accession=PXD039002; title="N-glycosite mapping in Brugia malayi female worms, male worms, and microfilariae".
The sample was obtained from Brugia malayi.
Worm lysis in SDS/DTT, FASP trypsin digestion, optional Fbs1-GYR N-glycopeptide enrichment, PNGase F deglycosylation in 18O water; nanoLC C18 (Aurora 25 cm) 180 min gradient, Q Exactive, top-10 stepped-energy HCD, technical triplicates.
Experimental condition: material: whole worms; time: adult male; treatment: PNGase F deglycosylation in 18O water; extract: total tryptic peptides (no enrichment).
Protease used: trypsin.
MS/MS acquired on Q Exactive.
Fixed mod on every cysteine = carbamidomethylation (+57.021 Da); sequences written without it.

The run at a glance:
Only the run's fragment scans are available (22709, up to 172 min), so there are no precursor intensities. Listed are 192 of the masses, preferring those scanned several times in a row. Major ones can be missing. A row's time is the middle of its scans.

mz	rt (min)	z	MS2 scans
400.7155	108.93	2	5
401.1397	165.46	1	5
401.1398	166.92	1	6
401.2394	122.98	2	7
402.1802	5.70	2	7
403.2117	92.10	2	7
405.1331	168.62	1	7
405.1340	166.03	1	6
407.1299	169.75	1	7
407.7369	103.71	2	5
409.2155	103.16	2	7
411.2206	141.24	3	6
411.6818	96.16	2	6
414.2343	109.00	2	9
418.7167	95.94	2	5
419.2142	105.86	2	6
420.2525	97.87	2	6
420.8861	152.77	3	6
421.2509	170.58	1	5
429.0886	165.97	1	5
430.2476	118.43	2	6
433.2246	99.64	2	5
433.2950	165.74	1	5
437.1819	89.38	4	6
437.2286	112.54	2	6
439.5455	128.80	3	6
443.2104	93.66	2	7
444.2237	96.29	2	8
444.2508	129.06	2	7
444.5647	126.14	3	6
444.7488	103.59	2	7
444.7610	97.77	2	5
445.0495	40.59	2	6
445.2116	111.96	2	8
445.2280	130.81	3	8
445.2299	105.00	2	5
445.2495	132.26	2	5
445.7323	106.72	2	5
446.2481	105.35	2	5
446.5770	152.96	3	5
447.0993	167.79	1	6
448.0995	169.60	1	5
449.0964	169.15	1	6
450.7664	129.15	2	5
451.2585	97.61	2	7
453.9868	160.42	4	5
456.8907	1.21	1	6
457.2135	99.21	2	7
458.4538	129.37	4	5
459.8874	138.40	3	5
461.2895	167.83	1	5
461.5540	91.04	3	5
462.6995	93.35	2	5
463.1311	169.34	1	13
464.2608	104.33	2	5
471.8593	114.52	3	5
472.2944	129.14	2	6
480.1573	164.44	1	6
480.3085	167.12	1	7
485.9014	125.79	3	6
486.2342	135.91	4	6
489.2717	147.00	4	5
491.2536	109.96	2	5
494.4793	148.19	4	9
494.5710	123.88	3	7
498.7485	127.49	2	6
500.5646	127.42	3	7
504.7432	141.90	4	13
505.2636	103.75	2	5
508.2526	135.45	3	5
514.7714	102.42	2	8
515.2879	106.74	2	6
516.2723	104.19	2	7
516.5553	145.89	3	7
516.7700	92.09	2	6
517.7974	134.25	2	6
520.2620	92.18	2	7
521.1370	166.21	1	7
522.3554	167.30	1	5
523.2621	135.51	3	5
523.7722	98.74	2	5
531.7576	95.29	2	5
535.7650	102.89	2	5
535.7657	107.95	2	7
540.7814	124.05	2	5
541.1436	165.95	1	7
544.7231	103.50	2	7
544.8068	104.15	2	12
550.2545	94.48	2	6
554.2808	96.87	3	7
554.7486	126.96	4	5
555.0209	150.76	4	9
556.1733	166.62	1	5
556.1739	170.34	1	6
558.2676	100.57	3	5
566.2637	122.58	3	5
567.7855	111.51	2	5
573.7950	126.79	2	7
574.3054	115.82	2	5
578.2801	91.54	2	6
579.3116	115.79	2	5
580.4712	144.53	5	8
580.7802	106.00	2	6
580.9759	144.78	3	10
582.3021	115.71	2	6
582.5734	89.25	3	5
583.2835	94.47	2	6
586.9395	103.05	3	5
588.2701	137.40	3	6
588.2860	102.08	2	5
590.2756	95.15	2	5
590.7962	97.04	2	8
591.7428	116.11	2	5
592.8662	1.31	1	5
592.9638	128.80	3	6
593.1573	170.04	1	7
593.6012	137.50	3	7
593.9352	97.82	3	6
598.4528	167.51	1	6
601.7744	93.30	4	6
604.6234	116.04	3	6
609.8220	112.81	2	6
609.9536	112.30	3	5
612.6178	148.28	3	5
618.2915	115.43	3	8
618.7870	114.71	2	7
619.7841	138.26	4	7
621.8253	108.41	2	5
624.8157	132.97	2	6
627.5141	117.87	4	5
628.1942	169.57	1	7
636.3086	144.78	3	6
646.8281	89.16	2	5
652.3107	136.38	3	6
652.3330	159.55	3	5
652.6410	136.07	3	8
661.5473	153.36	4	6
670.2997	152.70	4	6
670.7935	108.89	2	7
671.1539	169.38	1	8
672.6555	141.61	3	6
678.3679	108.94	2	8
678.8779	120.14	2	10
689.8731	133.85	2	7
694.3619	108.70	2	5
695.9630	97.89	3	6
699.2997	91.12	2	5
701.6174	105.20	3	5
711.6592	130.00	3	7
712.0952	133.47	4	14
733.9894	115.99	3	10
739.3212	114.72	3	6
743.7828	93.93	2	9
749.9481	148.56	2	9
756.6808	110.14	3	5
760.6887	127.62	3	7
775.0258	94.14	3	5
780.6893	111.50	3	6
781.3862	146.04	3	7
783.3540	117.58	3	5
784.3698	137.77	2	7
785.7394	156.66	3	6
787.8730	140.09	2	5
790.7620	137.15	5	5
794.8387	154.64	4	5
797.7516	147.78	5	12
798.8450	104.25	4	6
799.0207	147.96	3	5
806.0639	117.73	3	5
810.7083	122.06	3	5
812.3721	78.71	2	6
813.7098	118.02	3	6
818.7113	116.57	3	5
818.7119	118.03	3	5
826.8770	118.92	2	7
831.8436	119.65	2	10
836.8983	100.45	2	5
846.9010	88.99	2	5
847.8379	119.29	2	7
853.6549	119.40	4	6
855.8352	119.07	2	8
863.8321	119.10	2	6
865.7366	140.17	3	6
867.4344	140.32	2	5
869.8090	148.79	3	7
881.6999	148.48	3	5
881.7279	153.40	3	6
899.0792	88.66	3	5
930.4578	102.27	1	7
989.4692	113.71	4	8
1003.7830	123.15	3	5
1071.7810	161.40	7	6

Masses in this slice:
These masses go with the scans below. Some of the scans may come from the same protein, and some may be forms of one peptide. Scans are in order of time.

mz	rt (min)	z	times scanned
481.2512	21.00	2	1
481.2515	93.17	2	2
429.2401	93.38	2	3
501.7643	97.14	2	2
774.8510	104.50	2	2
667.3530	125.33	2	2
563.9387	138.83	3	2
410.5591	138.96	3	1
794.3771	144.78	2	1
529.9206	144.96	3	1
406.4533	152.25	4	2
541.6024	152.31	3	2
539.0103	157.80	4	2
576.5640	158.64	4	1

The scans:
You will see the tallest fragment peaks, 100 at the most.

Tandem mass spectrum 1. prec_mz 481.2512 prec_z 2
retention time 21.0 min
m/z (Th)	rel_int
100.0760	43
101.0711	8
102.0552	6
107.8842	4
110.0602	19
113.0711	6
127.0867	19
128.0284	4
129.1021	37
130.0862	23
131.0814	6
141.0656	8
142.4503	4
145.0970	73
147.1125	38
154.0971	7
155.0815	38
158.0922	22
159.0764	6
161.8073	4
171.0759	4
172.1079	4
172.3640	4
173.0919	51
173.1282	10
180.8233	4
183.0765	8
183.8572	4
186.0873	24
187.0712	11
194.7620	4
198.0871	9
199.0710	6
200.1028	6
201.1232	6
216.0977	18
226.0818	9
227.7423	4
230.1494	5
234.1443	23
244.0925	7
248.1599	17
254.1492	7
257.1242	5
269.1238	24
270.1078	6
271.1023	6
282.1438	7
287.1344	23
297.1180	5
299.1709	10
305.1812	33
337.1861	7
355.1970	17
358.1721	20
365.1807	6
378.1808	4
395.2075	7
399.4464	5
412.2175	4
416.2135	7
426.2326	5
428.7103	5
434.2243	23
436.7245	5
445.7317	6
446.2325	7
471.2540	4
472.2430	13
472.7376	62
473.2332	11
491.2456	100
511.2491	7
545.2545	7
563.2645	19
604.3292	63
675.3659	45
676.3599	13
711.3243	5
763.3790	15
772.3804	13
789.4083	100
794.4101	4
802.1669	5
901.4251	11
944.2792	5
Interpreted peaks:
ion	m/z
y1 +K	147.11
y2 +T	248.16
y3 +G	305.18
y4 +E	434.22
y5 +G	491.25
y6 +L	604.33
y7 +A	675.37
y8 +N	789.41
y8(2+)	395.21
y9(2+) +T	445.73
b2 +AT	173.09
b3 +N	287.13
b4 +A	358.17
b5 +L	471.25
y1-18	129.10
y1-17	130.09
y2-18	230.15
y4-18	416.21
y5-18	473.23
y8-17	772.38
y9-18(2+)	436.72
b2-18	155.08
b3-18	269.12
b3-17	270.11
b6-17	511.25
a2	145.10
prec-18(2+)	472.24
prec-17(2+)	472.74
GT-28 internal	131.08
GT-18 internal	141.07
NA-28 internal	158.09
GT internal	159.08
NA internal	186.09
GE internal	187.07
TN-18 internal	198.09
TN internal	216.10
GEG-18 internal	226.08
GEG internal	244.09
NAL internal	299.17
imm(E)	102.06
Best match: ATNALGEGTK [very strong, 99%]

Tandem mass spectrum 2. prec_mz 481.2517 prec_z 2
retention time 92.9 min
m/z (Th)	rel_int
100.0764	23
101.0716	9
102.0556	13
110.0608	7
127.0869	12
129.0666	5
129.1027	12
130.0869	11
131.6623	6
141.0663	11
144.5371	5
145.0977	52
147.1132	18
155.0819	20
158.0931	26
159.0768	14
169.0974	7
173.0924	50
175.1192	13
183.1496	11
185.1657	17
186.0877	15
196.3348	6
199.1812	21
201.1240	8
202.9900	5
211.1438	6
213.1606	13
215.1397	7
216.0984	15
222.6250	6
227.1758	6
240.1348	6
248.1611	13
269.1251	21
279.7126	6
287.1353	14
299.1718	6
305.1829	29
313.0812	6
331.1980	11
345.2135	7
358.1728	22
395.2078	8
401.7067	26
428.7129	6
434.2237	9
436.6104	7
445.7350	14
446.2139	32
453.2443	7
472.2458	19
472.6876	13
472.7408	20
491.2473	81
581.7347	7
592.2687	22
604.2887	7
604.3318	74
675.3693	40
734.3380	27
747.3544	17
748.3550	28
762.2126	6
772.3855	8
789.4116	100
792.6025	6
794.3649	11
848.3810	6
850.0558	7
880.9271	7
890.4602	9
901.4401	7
The same precursor as scan 1, but 72 min later. The peaks in common include that scan's y3, y4, y5, y6, y7, y8, y8(2+) and y9(2+).
Interpreted peaks:
ion	m/z
y1 +K	147.11
y2 +T	248.16
y3 +G	305.18
y4 +E	434.22
y5 +G	491.25
y6 +L	604.33
y7 +A	675.37
y8 +N	789.41
y8(2+)	395.21
y9 +T	890.46
y9(2+)	445.74
b2 +AT	173.09
b3 +N	287.14
b4 +A	358.17
y1-18	129.10
y1-17	130.09
y8-17	772.39
b2-18	155.08
b3-18	269.13
b5-18	453.24
a2	145.10
prec-18(2+)	472.25
prec-17(2+)	472.74
GT-18 internal	141.07
NA-28 internal	158.09
GT internal	159.08
NA internal	186.09
TN internal	216.10
NAL internal	299.17
imm(E)	102.06
Best match: ATNALGEGTK [very strong, 99%]

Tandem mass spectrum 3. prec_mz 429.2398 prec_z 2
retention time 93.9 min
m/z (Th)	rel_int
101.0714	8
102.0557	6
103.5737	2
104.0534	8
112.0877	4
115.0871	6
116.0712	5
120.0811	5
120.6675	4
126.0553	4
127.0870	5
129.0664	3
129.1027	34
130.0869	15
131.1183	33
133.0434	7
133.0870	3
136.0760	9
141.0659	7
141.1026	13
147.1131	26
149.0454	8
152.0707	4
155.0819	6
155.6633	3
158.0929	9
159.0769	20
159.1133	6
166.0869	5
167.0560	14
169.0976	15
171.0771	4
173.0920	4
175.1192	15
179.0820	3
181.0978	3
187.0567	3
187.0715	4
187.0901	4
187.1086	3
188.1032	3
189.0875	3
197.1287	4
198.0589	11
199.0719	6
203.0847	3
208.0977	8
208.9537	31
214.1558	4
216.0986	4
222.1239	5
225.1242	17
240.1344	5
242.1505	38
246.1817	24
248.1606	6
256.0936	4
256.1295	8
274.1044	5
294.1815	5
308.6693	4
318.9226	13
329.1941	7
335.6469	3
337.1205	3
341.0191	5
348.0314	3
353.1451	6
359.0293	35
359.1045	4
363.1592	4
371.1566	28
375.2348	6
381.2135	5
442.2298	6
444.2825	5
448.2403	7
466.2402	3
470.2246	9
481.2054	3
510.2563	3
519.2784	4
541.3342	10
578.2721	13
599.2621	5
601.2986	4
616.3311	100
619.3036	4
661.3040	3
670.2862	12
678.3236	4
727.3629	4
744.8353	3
Interpreted peaks:
ion	m/z
y1 +K	147.11
y2 +V	246.18
y4 +SD	448.24
y5 +A	519.28
y6 +P	616.33
y6(2+)	308.67
b2 +IQ	242.15
y1-18	129.10
y1-17	130.09
y7-17	727.36
b2-17	225.12
a2	214.16
ASD-18 internal	256.09
PAS internal	256.13
ASD internal	274.10
PASD internal	371.16
PASDV internal	470.22
imm(Q)	101.07
Best match: IQPASDVK [moderate, 80%]

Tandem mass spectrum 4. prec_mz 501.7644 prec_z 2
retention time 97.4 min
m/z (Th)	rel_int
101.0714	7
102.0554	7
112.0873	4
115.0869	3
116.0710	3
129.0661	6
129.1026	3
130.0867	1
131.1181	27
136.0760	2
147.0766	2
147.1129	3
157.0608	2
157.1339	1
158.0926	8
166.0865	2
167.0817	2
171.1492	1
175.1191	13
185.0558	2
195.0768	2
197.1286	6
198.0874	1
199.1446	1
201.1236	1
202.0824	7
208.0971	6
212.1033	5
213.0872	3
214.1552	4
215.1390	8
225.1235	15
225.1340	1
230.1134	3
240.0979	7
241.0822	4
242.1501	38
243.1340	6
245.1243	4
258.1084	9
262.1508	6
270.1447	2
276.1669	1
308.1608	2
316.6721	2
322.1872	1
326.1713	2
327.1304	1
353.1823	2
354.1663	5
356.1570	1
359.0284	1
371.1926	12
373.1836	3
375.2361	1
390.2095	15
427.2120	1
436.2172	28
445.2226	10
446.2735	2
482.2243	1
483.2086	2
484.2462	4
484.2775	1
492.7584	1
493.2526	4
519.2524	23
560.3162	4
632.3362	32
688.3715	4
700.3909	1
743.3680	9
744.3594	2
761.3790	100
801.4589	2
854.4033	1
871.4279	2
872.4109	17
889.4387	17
Interpreted peaks:
ion	m/z
y1 +R	175.12
y2 +S	262.15
y3 +Q	390.21
y4 +E	519.25
y5 +L	632.34
y5(2+)	316.67
y6 +E	761.38
y7 +Q	889.44
y7(2+)	445.22
b2 +IQ	242.15
b3 +E	371.19
b4 +L	484.28
y1-17	158.09
y2-17	245.12
y3-17	373.18
y5-17(2+)	308.16
y6-18	743.37
y6-17	744.36
y7-18	871.43
y7-17	872.41
y7-18(2+)	436.22
b2-17	225.12
b3-18	353.18
b3-17	354.17
a2	214.16
prec-18(2+)	492.76
prec-17(2+)	493.25
EL-28 internal	215.14
QE-28 internal	230.11
QE-18 internal	240.10
EL internal	243.13
QE internal	258.11
imm(Q)	101.07
imm(E)	102.06
imm(R-17)	112.09
Best match: IQELEQSR [very strong, 99%]
Probable co-eluting peptide: SNIQNAVTR, charge 2, m/z 501.77; its peaks: b2 202.08, y2 276.17, y3 375.24, y4 446.27, y5 560.32, y6 688.37, y7 801.46

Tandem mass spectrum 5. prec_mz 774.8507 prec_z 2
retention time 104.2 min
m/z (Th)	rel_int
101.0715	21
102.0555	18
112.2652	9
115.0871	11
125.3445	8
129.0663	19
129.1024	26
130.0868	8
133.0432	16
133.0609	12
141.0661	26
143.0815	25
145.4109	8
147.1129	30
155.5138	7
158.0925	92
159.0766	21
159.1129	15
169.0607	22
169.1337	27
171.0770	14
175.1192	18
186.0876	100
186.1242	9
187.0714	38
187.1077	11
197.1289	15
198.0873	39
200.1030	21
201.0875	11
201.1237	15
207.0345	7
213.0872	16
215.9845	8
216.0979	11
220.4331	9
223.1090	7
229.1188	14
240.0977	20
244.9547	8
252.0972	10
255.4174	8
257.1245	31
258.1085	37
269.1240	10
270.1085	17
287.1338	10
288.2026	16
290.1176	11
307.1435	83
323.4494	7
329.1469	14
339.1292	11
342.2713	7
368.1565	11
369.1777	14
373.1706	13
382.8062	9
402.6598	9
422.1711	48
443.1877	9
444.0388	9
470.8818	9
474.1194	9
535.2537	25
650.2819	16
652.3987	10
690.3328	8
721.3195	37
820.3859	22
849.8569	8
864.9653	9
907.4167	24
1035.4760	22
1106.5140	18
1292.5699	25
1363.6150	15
Interpreted peaks:
ion	m/z
y1 +K	147.11
y2 +C	307.14
y3 +D	422.17
y4 +I	535.25
y5 +D	650.28
y6 +A	721.32
y7 +V	820.39
y8 +S	907.42
y9 +Q	1035.48
y10 +A	1106.51
y12 +GE	1292.57
y13 +A	1363.62
b2 +NA	186.09
b3 +A	257.12
b5 +GE	443.19
y1-18	129.10
y1-17	130.09
y2-17	290.12
b2-17	169.06
b3-17	240.10
a2	158.09
AA-28 internal	115.09
AG internal	129.07
AA internal	143.08
GE-28 internal	159.08
SV-28 internal	159.11
GE internal	187.07
SV internal	187.11
QS-18 internal	198.09
AQ internal	200.10
EA internal	201.09
DI-28 internal	201.12
QS internal	216.10
DI internal	229.12
AGE internal	258.11
AQS-18 internal	269.12
AQS internal	287.13
EAQ internal	329.15
SVAD internal	373.17
imm(Q)	101.07
imm(E)	102.06
imm(C(cam))	133.04
Best match: NAAGEAQSVADIDCK [very strong, 99%]

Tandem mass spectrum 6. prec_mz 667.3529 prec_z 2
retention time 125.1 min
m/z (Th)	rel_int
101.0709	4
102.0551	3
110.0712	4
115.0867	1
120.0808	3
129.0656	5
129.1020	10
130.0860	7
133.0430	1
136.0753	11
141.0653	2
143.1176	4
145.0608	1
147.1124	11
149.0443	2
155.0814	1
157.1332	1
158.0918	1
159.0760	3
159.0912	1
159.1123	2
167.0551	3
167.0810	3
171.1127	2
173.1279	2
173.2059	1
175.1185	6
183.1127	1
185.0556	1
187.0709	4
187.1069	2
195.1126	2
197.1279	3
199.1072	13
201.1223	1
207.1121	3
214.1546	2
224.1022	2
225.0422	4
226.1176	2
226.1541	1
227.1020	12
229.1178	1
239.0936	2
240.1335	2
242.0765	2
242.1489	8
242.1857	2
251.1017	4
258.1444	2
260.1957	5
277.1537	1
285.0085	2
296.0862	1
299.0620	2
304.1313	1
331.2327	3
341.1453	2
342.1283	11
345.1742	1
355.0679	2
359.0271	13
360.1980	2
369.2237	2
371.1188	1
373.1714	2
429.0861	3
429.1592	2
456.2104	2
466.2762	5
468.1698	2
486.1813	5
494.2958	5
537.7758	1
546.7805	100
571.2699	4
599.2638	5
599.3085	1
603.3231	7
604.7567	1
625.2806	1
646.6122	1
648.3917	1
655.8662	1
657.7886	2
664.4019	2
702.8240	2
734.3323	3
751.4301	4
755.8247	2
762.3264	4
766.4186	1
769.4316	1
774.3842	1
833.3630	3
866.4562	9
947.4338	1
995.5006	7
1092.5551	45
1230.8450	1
Interpreted peaks:
ion	m/z
y1 +K	147.11
y2 +I	260.20
y3 +A	331.23
y4 +Y	494.30
y6 +GI	664.40
y7 +S	751.43
y8 +D	866.46
y9 +E	995.50
y10 +P	1092.56
y10(2+)	546.78
y11(2+) +I	603.32
b2 +GA	129.07
b3 +I	242.15
y1-18	129.10
y1-17	130.09
y2-18	242.19
y10-18(2+)	537.78
a2	101.07
a3	214.15
GI-28 internal	143.12
SG internal	145.06
GI internal	171.11
PE-28 internal	199.11
PE internal	227.10
SGI-18 internal	240.13
SGI internal	258.14
IY internal	277.15
PED internal	342.13
DSGI internal	373.17
PEDS internal	429.16
PEDSG internal	486.18
PEDSGI internal	599.26
imm(E)	102.06
imm(Y)	136.08
Best match: GAIPEDSGIYAIK [very strong, 99%]

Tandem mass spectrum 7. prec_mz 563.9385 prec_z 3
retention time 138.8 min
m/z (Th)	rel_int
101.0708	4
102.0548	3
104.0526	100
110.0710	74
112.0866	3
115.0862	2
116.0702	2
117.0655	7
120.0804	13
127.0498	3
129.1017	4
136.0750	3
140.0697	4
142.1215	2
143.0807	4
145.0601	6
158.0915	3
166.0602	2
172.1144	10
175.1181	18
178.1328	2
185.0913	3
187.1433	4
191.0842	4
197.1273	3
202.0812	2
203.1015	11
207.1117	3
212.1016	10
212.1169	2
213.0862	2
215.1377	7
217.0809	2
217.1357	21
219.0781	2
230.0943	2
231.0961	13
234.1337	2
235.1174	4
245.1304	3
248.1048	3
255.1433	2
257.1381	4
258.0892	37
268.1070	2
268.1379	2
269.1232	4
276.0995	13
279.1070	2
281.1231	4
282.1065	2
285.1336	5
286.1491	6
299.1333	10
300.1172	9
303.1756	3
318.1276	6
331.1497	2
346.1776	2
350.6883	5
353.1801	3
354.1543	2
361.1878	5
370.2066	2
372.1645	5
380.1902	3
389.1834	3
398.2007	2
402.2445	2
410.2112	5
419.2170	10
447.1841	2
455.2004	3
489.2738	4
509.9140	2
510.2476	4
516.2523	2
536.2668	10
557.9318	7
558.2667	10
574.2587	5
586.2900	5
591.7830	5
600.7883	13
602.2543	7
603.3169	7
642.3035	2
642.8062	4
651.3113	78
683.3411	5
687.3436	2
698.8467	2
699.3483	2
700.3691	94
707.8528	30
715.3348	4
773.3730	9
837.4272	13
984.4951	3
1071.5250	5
Interpreted peaks:
ion	m/z
y1 +R	175.12
y2 +Q	303.18
y3 +V	402.24
y4 +S	489.27
y5 +N	603.32
y6 +P	700.37
y6(2+)	350.69
y7 +H	837.43
y7(2+)	419.22
y8 +F	984.50
y9 +S	1071.53
y9(2+)	536.27
y10(2+) +E	600.79
y11(2+) +T	651.31
y12(2+) +I	707.85
y13(2+) +M	773.37
b2 +GS	145.06
b3 +M	276.10
b4 +I	389.18
y1-17	158.09
y2-17	286.15
y5-17	586.29
y6-17	683.34
y7-18(2+)	410.21
y10-18(2+)	591.78
y11-18(2+)	642.30
y12-18(2+)	698.85
b2-18	127.05
b3-18	258.09
a2	117.07
a3	248.10
a4	361.19
prec-18(3+)	557.93
IT-28 internal	187.14
SM-28 internal	191.08
IT-18 internal	197.13
NS internal	202.08
TE-28 internal	203.10
PN internal	212.10
TE-18 internal	213.09
IT internal	215.14
ES internal	217.08
MI-28 internal	217.14
SM internal	219.08
TE internal	231.10
HP internal	235.12
MI internal	245.13
FH-28 internal	257.14
PNS-18 internal	281.12
FH internal	285.13
PNS internal	299.13
TES-18 internal	300.12
TES internal	318.13
MIT internal	346.18
SFH-18 internal	354.15
SFH internal	372.16
PNSV internal	398.20
imm(Q)	101.07
imm(E)	102.05
imm(M)	104.05
imm(H)	110.07
imm(R-17)	112.09
imm(F)	120.08
prec-18(3+) 13C	558.27
y11-18(2+) 13C	642.81
y12-18(2+) 13C	699.35
Best match: GSMITESFHPNSVQR [very strong, 99%]

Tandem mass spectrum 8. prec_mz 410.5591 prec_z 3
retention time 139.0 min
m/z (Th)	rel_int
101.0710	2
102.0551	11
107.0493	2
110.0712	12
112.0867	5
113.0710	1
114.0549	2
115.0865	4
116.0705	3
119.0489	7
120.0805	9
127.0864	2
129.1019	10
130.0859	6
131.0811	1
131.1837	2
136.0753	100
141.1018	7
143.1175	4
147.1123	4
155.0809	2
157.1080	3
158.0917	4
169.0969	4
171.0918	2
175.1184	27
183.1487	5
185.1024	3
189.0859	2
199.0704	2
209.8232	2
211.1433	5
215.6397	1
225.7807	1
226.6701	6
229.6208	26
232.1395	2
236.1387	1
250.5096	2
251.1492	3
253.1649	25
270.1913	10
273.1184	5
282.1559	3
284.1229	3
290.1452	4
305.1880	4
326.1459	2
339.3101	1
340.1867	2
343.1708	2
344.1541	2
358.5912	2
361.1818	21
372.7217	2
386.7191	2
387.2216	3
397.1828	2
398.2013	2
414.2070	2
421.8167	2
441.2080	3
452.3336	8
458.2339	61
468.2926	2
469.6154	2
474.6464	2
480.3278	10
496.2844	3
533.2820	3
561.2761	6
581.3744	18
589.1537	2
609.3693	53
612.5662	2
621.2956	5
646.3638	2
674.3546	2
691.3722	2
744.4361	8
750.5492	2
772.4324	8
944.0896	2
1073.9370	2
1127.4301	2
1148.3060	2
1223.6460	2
Interpreted peaks:
ion	m/z
y1 +R	175.12
y2 +D	290.15
y3 +A	361.18
y4 +P	458.23
y4(2+)	229.62
y5 +Y	621.30
b2 +IR	270.19
b4 +PL	480.33
b5 +E	609.37
b5(2+)	305.19
b6 +Y	772.43
b6(2+)	386.72
y1-18	157.11
y1-17	158.09
y2-17	273.12
y3-18	343.17
y3-17	344.15
y4-17	441.21
b2-17	253.16
b2-17(2+)	127.09
a4	452.33
a5	581.37
a6	744.44
PA-28 internal	141.10
PA internal	169.10
PL-28 internal	183.15
PL internal	211.14
PAD internal	284.12
PLE internal	340.19
RPLE internal	496.28
imm(E)	102.06
imm(R-17)	112.09
imm(Y)	136.08
Best match: IRPLEYPADR [very strong, 99%]

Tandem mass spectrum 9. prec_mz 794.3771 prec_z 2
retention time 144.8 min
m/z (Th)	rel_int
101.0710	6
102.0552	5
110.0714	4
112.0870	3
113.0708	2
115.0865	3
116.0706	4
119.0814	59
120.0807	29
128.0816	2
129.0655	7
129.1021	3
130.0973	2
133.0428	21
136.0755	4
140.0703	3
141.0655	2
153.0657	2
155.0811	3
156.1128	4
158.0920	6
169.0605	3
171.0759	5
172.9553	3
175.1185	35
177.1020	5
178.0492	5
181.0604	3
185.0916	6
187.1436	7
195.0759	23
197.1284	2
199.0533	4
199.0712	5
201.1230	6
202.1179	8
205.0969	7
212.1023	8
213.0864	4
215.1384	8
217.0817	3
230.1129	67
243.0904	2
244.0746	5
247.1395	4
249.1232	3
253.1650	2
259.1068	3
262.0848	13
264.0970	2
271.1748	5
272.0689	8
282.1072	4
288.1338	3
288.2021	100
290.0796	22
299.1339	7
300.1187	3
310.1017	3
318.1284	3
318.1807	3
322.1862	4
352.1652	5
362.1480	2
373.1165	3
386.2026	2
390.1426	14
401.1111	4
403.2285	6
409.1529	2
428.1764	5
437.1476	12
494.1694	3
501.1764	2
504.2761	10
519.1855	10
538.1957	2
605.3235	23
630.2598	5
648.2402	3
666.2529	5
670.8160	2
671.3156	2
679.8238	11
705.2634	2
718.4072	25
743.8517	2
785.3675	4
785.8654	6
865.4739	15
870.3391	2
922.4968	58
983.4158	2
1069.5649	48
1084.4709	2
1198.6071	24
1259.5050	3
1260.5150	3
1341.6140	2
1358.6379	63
Interpreted peaks:
ion	m/z
y1 +R	175.12
y2 +I	288.20
y3 +D	403.23
y4 +T	504.28
y5 +T	605.32
y6 +L	718.41
y7 +F	865.47
y8 +G	922.50
y9 +F	1069.56
y10 +E	1198.61
y11 +C	1358.64
y11(2+)	679.82
y12(2+) +Q	743.85
b2 +TQ	230.11
b3 +C	390.14
b4 +E	519.19
b5 +F	666.25
b7 +GF	870.34
b9 +LT	1084.47
y1-17	158.09
y2-17	271.17
y3-17	386.20
y11-17	1341.61
y11-18(2+)	670.82
y11-17(2+)	671.32
b2-18	212.10
b2-17	213.09
b3-17	373.12
b4-18	501.18
b5-18	648.24
b6-18	705.26
a2	202.12
a3	362.15
prec-18(2+)	785.37
prec-17(2+)	785.87
FG-28 internal	177.10
LT-28 internal	187.14
LT-18 internal	197.13
TD-18 internal	199.07
FG internal	205.10
LT internal	215.14
TD internal	217.08
CE-28 internal	262.08
CE-18 internal	272.07
CE internal	290.08
TTD-18 internal	300.12
TTD internal	318.13
GFL internal	318.18
FGF internal	352.17
CEF internal	437.15
CEFG internal	494.17
imm(Q)	101.07
imm(E)	102.06
imm(R-17)	112.09
imm(F)	120.08
imm(C(cam))	133.04
Best match: TQCEFGFLTTDIR [very strong, 99%]

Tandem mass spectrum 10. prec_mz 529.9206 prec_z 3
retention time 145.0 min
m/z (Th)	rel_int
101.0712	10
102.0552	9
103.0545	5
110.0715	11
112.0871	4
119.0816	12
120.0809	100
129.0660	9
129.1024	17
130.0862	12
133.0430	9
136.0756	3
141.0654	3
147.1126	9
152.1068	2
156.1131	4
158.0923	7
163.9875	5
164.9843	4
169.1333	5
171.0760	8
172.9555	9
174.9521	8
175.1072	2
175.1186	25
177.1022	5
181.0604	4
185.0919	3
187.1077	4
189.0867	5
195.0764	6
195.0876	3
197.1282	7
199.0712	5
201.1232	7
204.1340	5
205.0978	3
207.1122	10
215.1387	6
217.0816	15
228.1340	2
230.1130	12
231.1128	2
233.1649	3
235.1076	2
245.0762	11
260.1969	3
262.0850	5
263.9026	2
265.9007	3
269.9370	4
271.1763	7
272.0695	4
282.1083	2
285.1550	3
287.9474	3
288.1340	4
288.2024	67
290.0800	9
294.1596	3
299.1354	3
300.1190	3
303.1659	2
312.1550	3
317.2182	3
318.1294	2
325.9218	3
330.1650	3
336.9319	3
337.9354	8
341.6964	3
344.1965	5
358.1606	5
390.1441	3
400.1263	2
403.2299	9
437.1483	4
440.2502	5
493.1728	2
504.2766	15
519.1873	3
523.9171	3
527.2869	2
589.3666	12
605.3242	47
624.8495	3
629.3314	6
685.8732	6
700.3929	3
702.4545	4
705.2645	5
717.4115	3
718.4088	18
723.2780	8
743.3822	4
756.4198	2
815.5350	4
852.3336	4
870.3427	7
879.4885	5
Same neutral mass as scan 9, at another charge and at about the same time. The peaks in common include scan 9's b4, b7, y1, y2, y3, y4, y5 and y6.
Interpreted peaks:
ion	m/z
y1 +R	175.12
y2 +I	288.20
y3 +D	403.23
y4 +T	504.28
y5 +T	605.32
y5(2+)	303.17
y6 +L	718.41
b2 +TQ	230.11
b3 +C	390.14
b4 +E	519.19
b6 +FG	723.28
b7 +F	870.34
y1-17	158.09
y2-17	271.18
y5-18(2+)	294.16
y6-18	700.39
b6-18	705.26
b7-18	852.33
prec-18(3+)	523.92
FG-28 internal	177.10
TD-28 internal	189.09
LT-18 internal	197.13
TD-18 internal	199.07
FG internal	205.10
LT internal	215.14
TD internal	217.08
CE-28 internal	262.09
CE-18 internal	272.07
CE internal	290.08
TTD-18 internal	300.12
TDI-18 internal	312.16
TTD internal	318.13
TDI internal	330.17
CEF internal	437.15
imm(Q)	101.07
imm(E)	102.06
imm(R-17)	112.09
imm(F)	120.08
imm(C(cam))	133.04
Best match: TQCEFGFLTTDIR [very strong, 99%]

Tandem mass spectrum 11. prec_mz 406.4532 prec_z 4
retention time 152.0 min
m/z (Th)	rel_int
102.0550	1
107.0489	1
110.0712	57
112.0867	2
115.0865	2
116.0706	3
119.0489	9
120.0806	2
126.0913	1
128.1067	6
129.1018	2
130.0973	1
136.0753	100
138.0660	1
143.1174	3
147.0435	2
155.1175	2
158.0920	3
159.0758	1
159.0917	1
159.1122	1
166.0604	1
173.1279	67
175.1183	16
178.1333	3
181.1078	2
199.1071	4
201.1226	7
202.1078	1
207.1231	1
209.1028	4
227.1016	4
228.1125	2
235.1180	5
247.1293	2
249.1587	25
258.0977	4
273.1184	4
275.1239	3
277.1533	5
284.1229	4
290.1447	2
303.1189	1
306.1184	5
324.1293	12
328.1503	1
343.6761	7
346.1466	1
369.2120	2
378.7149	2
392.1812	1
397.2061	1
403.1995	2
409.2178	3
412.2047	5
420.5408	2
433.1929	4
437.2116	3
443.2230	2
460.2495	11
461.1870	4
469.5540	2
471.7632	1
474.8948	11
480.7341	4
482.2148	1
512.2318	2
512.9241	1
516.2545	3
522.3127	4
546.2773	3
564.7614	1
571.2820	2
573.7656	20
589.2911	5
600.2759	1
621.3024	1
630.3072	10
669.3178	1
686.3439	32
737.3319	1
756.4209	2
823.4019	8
Interpreted peaks:
ion	m/z
y1 +R	175.12
y2 +D	290.14
y4 +GL	460.25
y5 +E	589.29
y6 +P	686.34
y6(2+)	343.68
y7 +H	823.40
y7(2+)	412.20
y8(2+) +H	480.73
y9(2+) +A	516.25
y10(2+) +D	573.77
y11(2+) +L	630.31
y11(3+)	420.54
y12(3+) +Y	474.89
b2 +SL	201.12
y1-17	158.09
y2-17	273.12
y4-17	443.22
y5-18	571.28
y6-17	669.32
y7-18(2+)	403.20
y10-18(2+)	564.76
y11-18(2+)	621.30
a2	173.13
AH-28 internal	181.11
PE-28 internal	199.11
HP-28 internal	207.12
AH internal	209.10
PE internal	227.10
HP internal	235.12
HH-28 internal	247.13
LY-28 internal	249.16
HH internal	275.12
LY internal	277.15
PEG internal	284.12
DAH internal	324.13
YLD internal	392.18
PEGL internal	397.21
LDAH internal	437.21
DAHH internal	461.19
PEGLD internal	512.23
imm(E)	102.06
imm(H)	110.07
imm(R-17)	112.09
imm(Y)	136.08
Best match: SLYLDAHHPEGLDR [very strong, 99%]

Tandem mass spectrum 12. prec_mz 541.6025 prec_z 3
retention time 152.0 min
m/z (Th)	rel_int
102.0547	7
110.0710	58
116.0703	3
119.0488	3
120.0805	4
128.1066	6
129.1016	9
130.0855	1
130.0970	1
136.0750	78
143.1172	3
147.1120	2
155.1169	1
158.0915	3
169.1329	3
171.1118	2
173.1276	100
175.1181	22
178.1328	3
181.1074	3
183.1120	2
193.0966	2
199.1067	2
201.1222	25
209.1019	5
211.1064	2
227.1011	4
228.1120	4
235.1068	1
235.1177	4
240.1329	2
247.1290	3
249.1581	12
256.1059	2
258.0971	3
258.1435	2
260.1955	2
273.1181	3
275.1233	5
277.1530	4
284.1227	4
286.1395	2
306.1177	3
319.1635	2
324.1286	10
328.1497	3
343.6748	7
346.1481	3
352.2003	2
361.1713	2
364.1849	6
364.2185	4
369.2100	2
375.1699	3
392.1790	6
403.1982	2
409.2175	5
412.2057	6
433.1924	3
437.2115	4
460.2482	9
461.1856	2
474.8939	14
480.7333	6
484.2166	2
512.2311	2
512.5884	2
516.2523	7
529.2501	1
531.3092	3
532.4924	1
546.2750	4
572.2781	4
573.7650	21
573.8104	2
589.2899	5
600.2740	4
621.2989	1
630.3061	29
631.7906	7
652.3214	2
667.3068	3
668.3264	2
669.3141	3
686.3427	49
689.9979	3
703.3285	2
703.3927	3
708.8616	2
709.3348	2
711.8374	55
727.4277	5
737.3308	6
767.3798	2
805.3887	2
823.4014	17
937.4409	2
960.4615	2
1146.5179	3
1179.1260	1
Same neutral mass as scan 11, in a different charge state and at about the same time. Recurring here: scan 11's y6(2+), y7, y7(2+), y8(2+), y9(2+), y10(2+), y11(2+) and y12(3+).
Interpreted peaks:
ion	m/z
y1 +R	175.12
y4 +GLD	460.25
y5 +E	589.29
y6 +P	686.34
y6(2+)	343.67
y7 +H	823.40
y7(2+)	412.21
y8 +H	960.46
y8(2+)	480.73
y9(2+) +A	516.25
y10 +D	1146.52
y10(2+)	573.77
y11(2+) +L	630.31
y12(2+) +Y	711.84
y12(3+)	474.89
y13(3+) +L	512.59
b2 +SL	201.12
b3 +Y	364.18
b8	937.44
y1-17	158.09
y2-17	273.12
y6-18	668.33
y6-17	669.31
y7-18	805.39
y7-18(2+)	403.20
y11-18(2+)	621.30
y12-17(2+)	703.33
b2-18	183.11
a2	173.13
GL-28 internal	143.12
GL internal	171.11
AH-28 internal	181.11
PE-28 internal	199.11
AH internal	209.10
PE internal	227.10
HP internal	235.12
HH-28 internal	247.13
LY-28 internal	249.16
HH internal	275.12
LY internal	277.15
PEG internal	284.12
GLD internal	286.14
DAH internal	324.13
YLD internal	392.18
LDAH internal	437.21
DAHH internal	461.19
PEGLD internal	512.23
imm(E)	102.05
imm(H)	110.07
imm(Y)	136.08
Best match: SLYLDAHHPEGLDR [very strong, 99%]

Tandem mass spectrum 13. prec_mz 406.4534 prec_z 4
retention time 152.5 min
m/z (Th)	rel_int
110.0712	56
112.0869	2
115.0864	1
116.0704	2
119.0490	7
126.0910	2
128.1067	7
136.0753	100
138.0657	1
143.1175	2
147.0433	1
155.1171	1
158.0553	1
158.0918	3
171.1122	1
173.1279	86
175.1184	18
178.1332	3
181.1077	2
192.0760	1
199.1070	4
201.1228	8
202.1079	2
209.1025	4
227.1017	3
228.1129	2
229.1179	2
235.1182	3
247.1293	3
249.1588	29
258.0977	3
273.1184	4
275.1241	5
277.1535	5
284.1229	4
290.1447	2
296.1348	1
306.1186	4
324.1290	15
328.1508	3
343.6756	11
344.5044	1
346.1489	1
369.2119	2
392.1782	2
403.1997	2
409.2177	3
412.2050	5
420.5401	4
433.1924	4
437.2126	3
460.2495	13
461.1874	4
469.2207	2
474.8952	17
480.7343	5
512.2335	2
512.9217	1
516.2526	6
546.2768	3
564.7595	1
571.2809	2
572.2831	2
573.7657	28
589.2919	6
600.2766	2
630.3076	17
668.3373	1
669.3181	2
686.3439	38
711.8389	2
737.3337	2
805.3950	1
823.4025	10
Same precursor as scan 11. Recurring here: scan 11's y7, y7(2+), y8(2+), y9(2+), y10(2+), y11(2+), y11(3+) and y12(3+).
Interpreted peaks:
ion	m/z
y1 +R	175.12
y2 +D	290.14
y4 +GL	460.25
y5 +E	589.29
y6 +P	686.34
y6(2+)	343.68
y7 +H	823.40
y7(2+)	412.21
y8(2+) +H	480.73
y9(2+) +A	516.25
y9(3+)	344.50
y10(2+) +D	573.77
y11(2+) +L	630.31
y11(3+)	420.54
y12(2+) +Y	711.84
y12(3+)	474.90
b2 +SL	201.12
y1-17	158.09
y2-17	273.12
y5-18	571.28
y6-18	668.34
y6-17	669.32
y7-18	805.40
y7-18(2+)	403.20
y10-18(2+)	564.76
a2	173.13
GL-28 internal	143.12
GL internal	171.11
AH-28 internal	181.11
PE-28 internal	199.11
AH internal	209.10
PE internal	227.10
LD internal	229.12
HP internal	235.12
HH-28 internal	247.13
LY-28 internal	249.16
HH internal	275.12
LY internal	277.15
PEG internal	284.12
DAH internal	324.13
YLD internal	392.18
LDAH internal	437.21
DAHH internal	461.19
PEGLD internal	512.23
imm(H)	110.07
imm(R-17)	112.09
imm(Y)	136.08
Best match: SLYLDAHHPEGLDR [very strong, 99%]

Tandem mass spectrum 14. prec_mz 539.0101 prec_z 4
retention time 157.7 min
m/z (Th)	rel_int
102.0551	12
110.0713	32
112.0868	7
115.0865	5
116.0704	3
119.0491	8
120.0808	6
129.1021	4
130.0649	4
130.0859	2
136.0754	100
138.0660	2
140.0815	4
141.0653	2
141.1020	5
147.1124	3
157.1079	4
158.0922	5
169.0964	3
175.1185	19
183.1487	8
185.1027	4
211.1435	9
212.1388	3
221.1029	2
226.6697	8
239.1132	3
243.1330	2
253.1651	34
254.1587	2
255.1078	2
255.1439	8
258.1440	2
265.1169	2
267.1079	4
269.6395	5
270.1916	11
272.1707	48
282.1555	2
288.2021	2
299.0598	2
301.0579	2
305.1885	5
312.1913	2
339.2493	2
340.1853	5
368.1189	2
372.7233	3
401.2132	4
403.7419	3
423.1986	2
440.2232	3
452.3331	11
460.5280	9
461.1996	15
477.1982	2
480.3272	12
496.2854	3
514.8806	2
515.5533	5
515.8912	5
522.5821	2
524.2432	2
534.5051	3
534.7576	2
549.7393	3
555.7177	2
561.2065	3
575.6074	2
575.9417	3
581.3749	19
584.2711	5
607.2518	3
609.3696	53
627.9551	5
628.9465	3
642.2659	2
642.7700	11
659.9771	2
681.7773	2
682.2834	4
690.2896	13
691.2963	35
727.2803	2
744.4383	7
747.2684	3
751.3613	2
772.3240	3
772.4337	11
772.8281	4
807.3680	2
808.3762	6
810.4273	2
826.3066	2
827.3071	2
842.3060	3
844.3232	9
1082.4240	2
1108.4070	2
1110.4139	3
Compared with scan 8, the neutral mass is about 923.36 Da heavier. Shared peaks include that scan's b2, b4, b5, b5(2+), b6 and y1. Moved by the same mass, divided by the ion's charge: scan 8's y4(2+) to 691.30 (y11(2+) here).
Interpreted peaks:
ion	m/z
y1 +R	175.12
y2 +P	272.17
y3 +E	401.21
y4(2+) +H	269.64
y8(2+)	549.74
y9(2+) +D	607.25
y10(2+) +A	642.77
y11(2+) +P	691.30
y11(3+)	461.20
y12(2+) +Y	772.83
y12(3+)	515.55
b2 +IR	270.19
b4 +PL	480.33
b5 +E	609.37
b5(2+)	305.19
b6 +Y	772.43
b13(2+)	808.38
b15(3+) +HE	627.96
y1-18	157.11
y1-17	158.09
y2-18	254.16
y2-17	255.14
b2-17	253.17
a3	339.25
a4	452.33
a5	581.37
a6	744.44
prec-18(4+)	534.51
PA-28 internal	141.10
PA internal	169.10
PL-28 internal	183.15
PL internal	211.14
HE-28 internal	239.11
LE internal	243.13
HE internal	267.11
PLE internal	340.19
PADR internal	440.22
RPLE internal	496.29
DREC internal	561.21
imm(E)	102.06
imm(H)	110.07
imm(R-17)	112.09
imm(Y)	136.08
y12(3+) 13C	515.89
prec-18(4+) 13C	534.76
Best match: IRPLEYPADRECDHEPR [very strong, 99%]

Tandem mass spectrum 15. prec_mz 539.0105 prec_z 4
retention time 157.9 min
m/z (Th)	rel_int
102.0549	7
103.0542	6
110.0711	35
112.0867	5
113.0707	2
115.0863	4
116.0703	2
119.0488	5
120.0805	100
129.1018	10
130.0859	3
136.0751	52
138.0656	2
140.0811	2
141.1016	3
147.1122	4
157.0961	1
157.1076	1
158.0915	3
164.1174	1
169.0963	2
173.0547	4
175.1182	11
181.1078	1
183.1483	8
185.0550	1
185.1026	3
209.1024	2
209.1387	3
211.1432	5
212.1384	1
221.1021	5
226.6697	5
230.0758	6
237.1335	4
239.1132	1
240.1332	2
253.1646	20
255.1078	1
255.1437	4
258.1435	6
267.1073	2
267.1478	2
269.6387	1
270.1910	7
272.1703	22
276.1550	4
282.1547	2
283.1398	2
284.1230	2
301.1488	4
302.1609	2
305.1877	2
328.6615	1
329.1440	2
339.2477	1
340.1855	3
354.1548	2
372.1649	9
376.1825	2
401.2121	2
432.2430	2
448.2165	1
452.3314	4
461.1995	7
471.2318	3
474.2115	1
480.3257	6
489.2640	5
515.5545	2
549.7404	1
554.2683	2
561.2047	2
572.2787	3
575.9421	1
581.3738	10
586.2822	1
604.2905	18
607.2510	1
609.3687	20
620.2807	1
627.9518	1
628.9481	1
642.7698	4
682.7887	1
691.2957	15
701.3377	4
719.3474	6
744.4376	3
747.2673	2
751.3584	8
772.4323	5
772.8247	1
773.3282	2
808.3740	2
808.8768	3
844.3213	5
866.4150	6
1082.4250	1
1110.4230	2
Same precursor as scan 14 and at about the same time. Recurring here: that scan's y4(2+), y8(2+), y9(2+), y10(2+), y11(2+), y11(3+), y12(2+) and y12(3+).
Interpreted peaks:
ion	m/z
y1 +R	175.12
y2 +P	272.17
y3 +E	401.21
y4(2+) +H	269.64
y8(2+)	549.74
y9(2+) +D	607.25
y10(2+) +A	642.77
y11(2+) +P	691.30
y11(3+)	461.20
y12(2+) +Y	772.82
y12(3+)	515.55
b2 +IR	270.19
b4 +PL	480.33
b5 +E	609.37
b5(2+)	305.19
b6 +Y	772.43
b13(2+)	808.37
b15(3+) +HE	627.95
y1-18	157.11
y1-17	158.09
y2-17	255.14
y11-17(2+)	682.79
b2-17	253.16
a3	339.25
a4	452.33
a5	581.37
a6	744.44
PAD internal	284.12
PLE internal	340.19
DREC internal	561.20
imm(E)	102.05
imm(H)	110.07
imm(R-17)	112.09
imm(Y)	136.08
y12(2+) 13C	773.33
b13(2+) 13C	808.88
Best match: IRPLEYPADRECDHEPR [very strong, 99%]

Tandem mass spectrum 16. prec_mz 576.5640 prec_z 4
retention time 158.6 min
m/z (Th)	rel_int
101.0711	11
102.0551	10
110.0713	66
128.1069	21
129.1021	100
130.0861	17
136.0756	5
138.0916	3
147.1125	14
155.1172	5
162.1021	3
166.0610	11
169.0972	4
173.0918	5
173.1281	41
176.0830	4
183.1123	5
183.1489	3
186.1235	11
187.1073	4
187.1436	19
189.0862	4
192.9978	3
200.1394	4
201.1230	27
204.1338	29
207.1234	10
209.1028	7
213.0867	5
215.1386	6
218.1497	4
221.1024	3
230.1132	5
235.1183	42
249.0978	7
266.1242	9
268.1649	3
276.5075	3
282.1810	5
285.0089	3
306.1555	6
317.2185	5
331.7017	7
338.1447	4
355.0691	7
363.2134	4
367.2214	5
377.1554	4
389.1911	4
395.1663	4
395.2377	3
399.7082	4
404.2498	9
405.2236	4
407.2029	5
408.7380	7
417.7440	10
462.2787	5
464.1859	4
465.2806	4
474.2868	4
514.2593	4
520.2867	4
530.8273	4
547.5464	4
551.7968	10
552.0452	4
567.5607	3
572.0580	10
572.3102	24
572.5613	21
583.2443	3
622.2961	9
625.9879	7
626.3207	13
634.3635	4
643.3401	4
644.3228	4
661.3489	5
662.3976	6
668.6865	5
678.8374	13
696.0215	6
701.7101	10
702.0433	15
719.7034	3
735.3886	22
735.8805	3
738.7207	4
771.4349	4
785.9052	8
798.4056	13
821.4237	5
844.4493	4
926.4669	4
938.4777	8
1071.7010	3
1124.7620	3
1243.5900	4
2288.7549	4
Interpreted peaks:
ion	m/z
y1 +K	147.11
y2 +G	204.13
y3 +L	317.22
y4 +S	404.25
y6 +QE	661.35
y7 +H	798.41
y7(2+)	399.71
y8 +Q	926.47
y9(2+) +T	514.26
y11 +SE	1243.59
y11(2+)	622.30
y12(2+) +L	678.84
y13(2+) +I	735.39
y14(2+) +T	785.91
y15(2+) +A	821.42
y17(2+) +PH	938.48
y17(3+)	625.99
y18(3+) +K	668.69
y19(3+) +V	701.71
y20(4+) +T	551.80
b2 +VT	201.12
b6	662.40
b6(2+)	331.70
b7(2+) +A	367.22
b8(2+) +T	417.74
b9(2+) +I	474.29
b10(2+) +L	530.83
y1-18	129.10
y1-17	130.09
y2-18	186.12
y2-17	187.11
y6-18	643.34
y6-17	644.32
b2-18	183.11
b3-18	282.18
b8-18(2+)	408.74
b9-18(2+)	465.28
a2	173.13
prec-18(4+)	572.06
prec-17(4+)	572.31
AT internal	173.09
TI-28 internal	187.14
PH-28 internal	207.12
HA internal	209.10
TI internal	215.14
TQ internal	230.11
PH internal	235.12
QH internal	266.12
PHA internal	306.16
KPH internal	363.21
HQE-18 internal	377.16
HQE internal	395.17
PHAT internal	407.20
VKPH internal	462.28
PHATI internal	520.29
imm(Q)	101.07
imm(E)	102.06
imm(H)	110.07
y20(4+) 13C	552.05
prec-17(4+) 13C	572.56
y17(3+) 13C	626.32
y19(3+) 13C	702.04
Best match: VTVKPHATILSETQHQESLGK [very strong, 99%]

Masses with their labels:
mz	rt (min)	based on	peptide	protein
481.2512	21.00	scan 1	ATNALGEGTK	Bma-ketn-1
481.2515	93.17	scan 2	ATNALGEGTK	Bma-ketn-1
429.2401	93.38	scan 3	IQPASDVK (uncertain)	Bma-ketn-1, if the peptide is right
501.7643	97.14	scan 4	IQELEQSR	Bma-ketn-1
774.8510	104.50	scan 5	NAAGEAQSVADIDCK	Bma-ketn-1
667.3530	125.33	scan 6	GAIPEDSGIYAIK	Bma-ketn-1
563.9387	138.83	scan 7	GSMITESFHPNSVQR	Bma-ketn-1
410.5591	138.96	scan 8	IRPLEYPADR	Bma-ketn-1
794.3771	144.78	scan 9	TQCEFGFLTTDIR	Bma-ketn-1
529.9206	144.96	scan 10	TQCEFGFLTTDIR	Bma-ketn-1
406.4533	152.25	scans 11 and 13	SLYLDAHHPEGLDR	Bma-ketn-1
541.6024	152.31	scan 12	SLYLDAHHPEGLDR	Bma-ketn-1
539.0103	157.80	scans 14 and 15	IRPLEYPADRECDHEPR	Bma-ketn-1
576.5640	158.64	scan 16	VTVKPHATILSETQHQESLGK	Bma-ketn-1

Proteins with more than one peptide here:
- Scans 1, 2, 4, 5, 6, 7, 8, 9, 10, 11, 12, 13, 14, 15 and 16: 10 peptides of Prion-like-, putative (Bma-ketn-1, A0A4E9FQM8). These scans cover residues 1364-1402, 1451-1486, 1490-1510, 1748-1762 and 1765-1779 of its 4897 residues. Scan 3 may belong here too.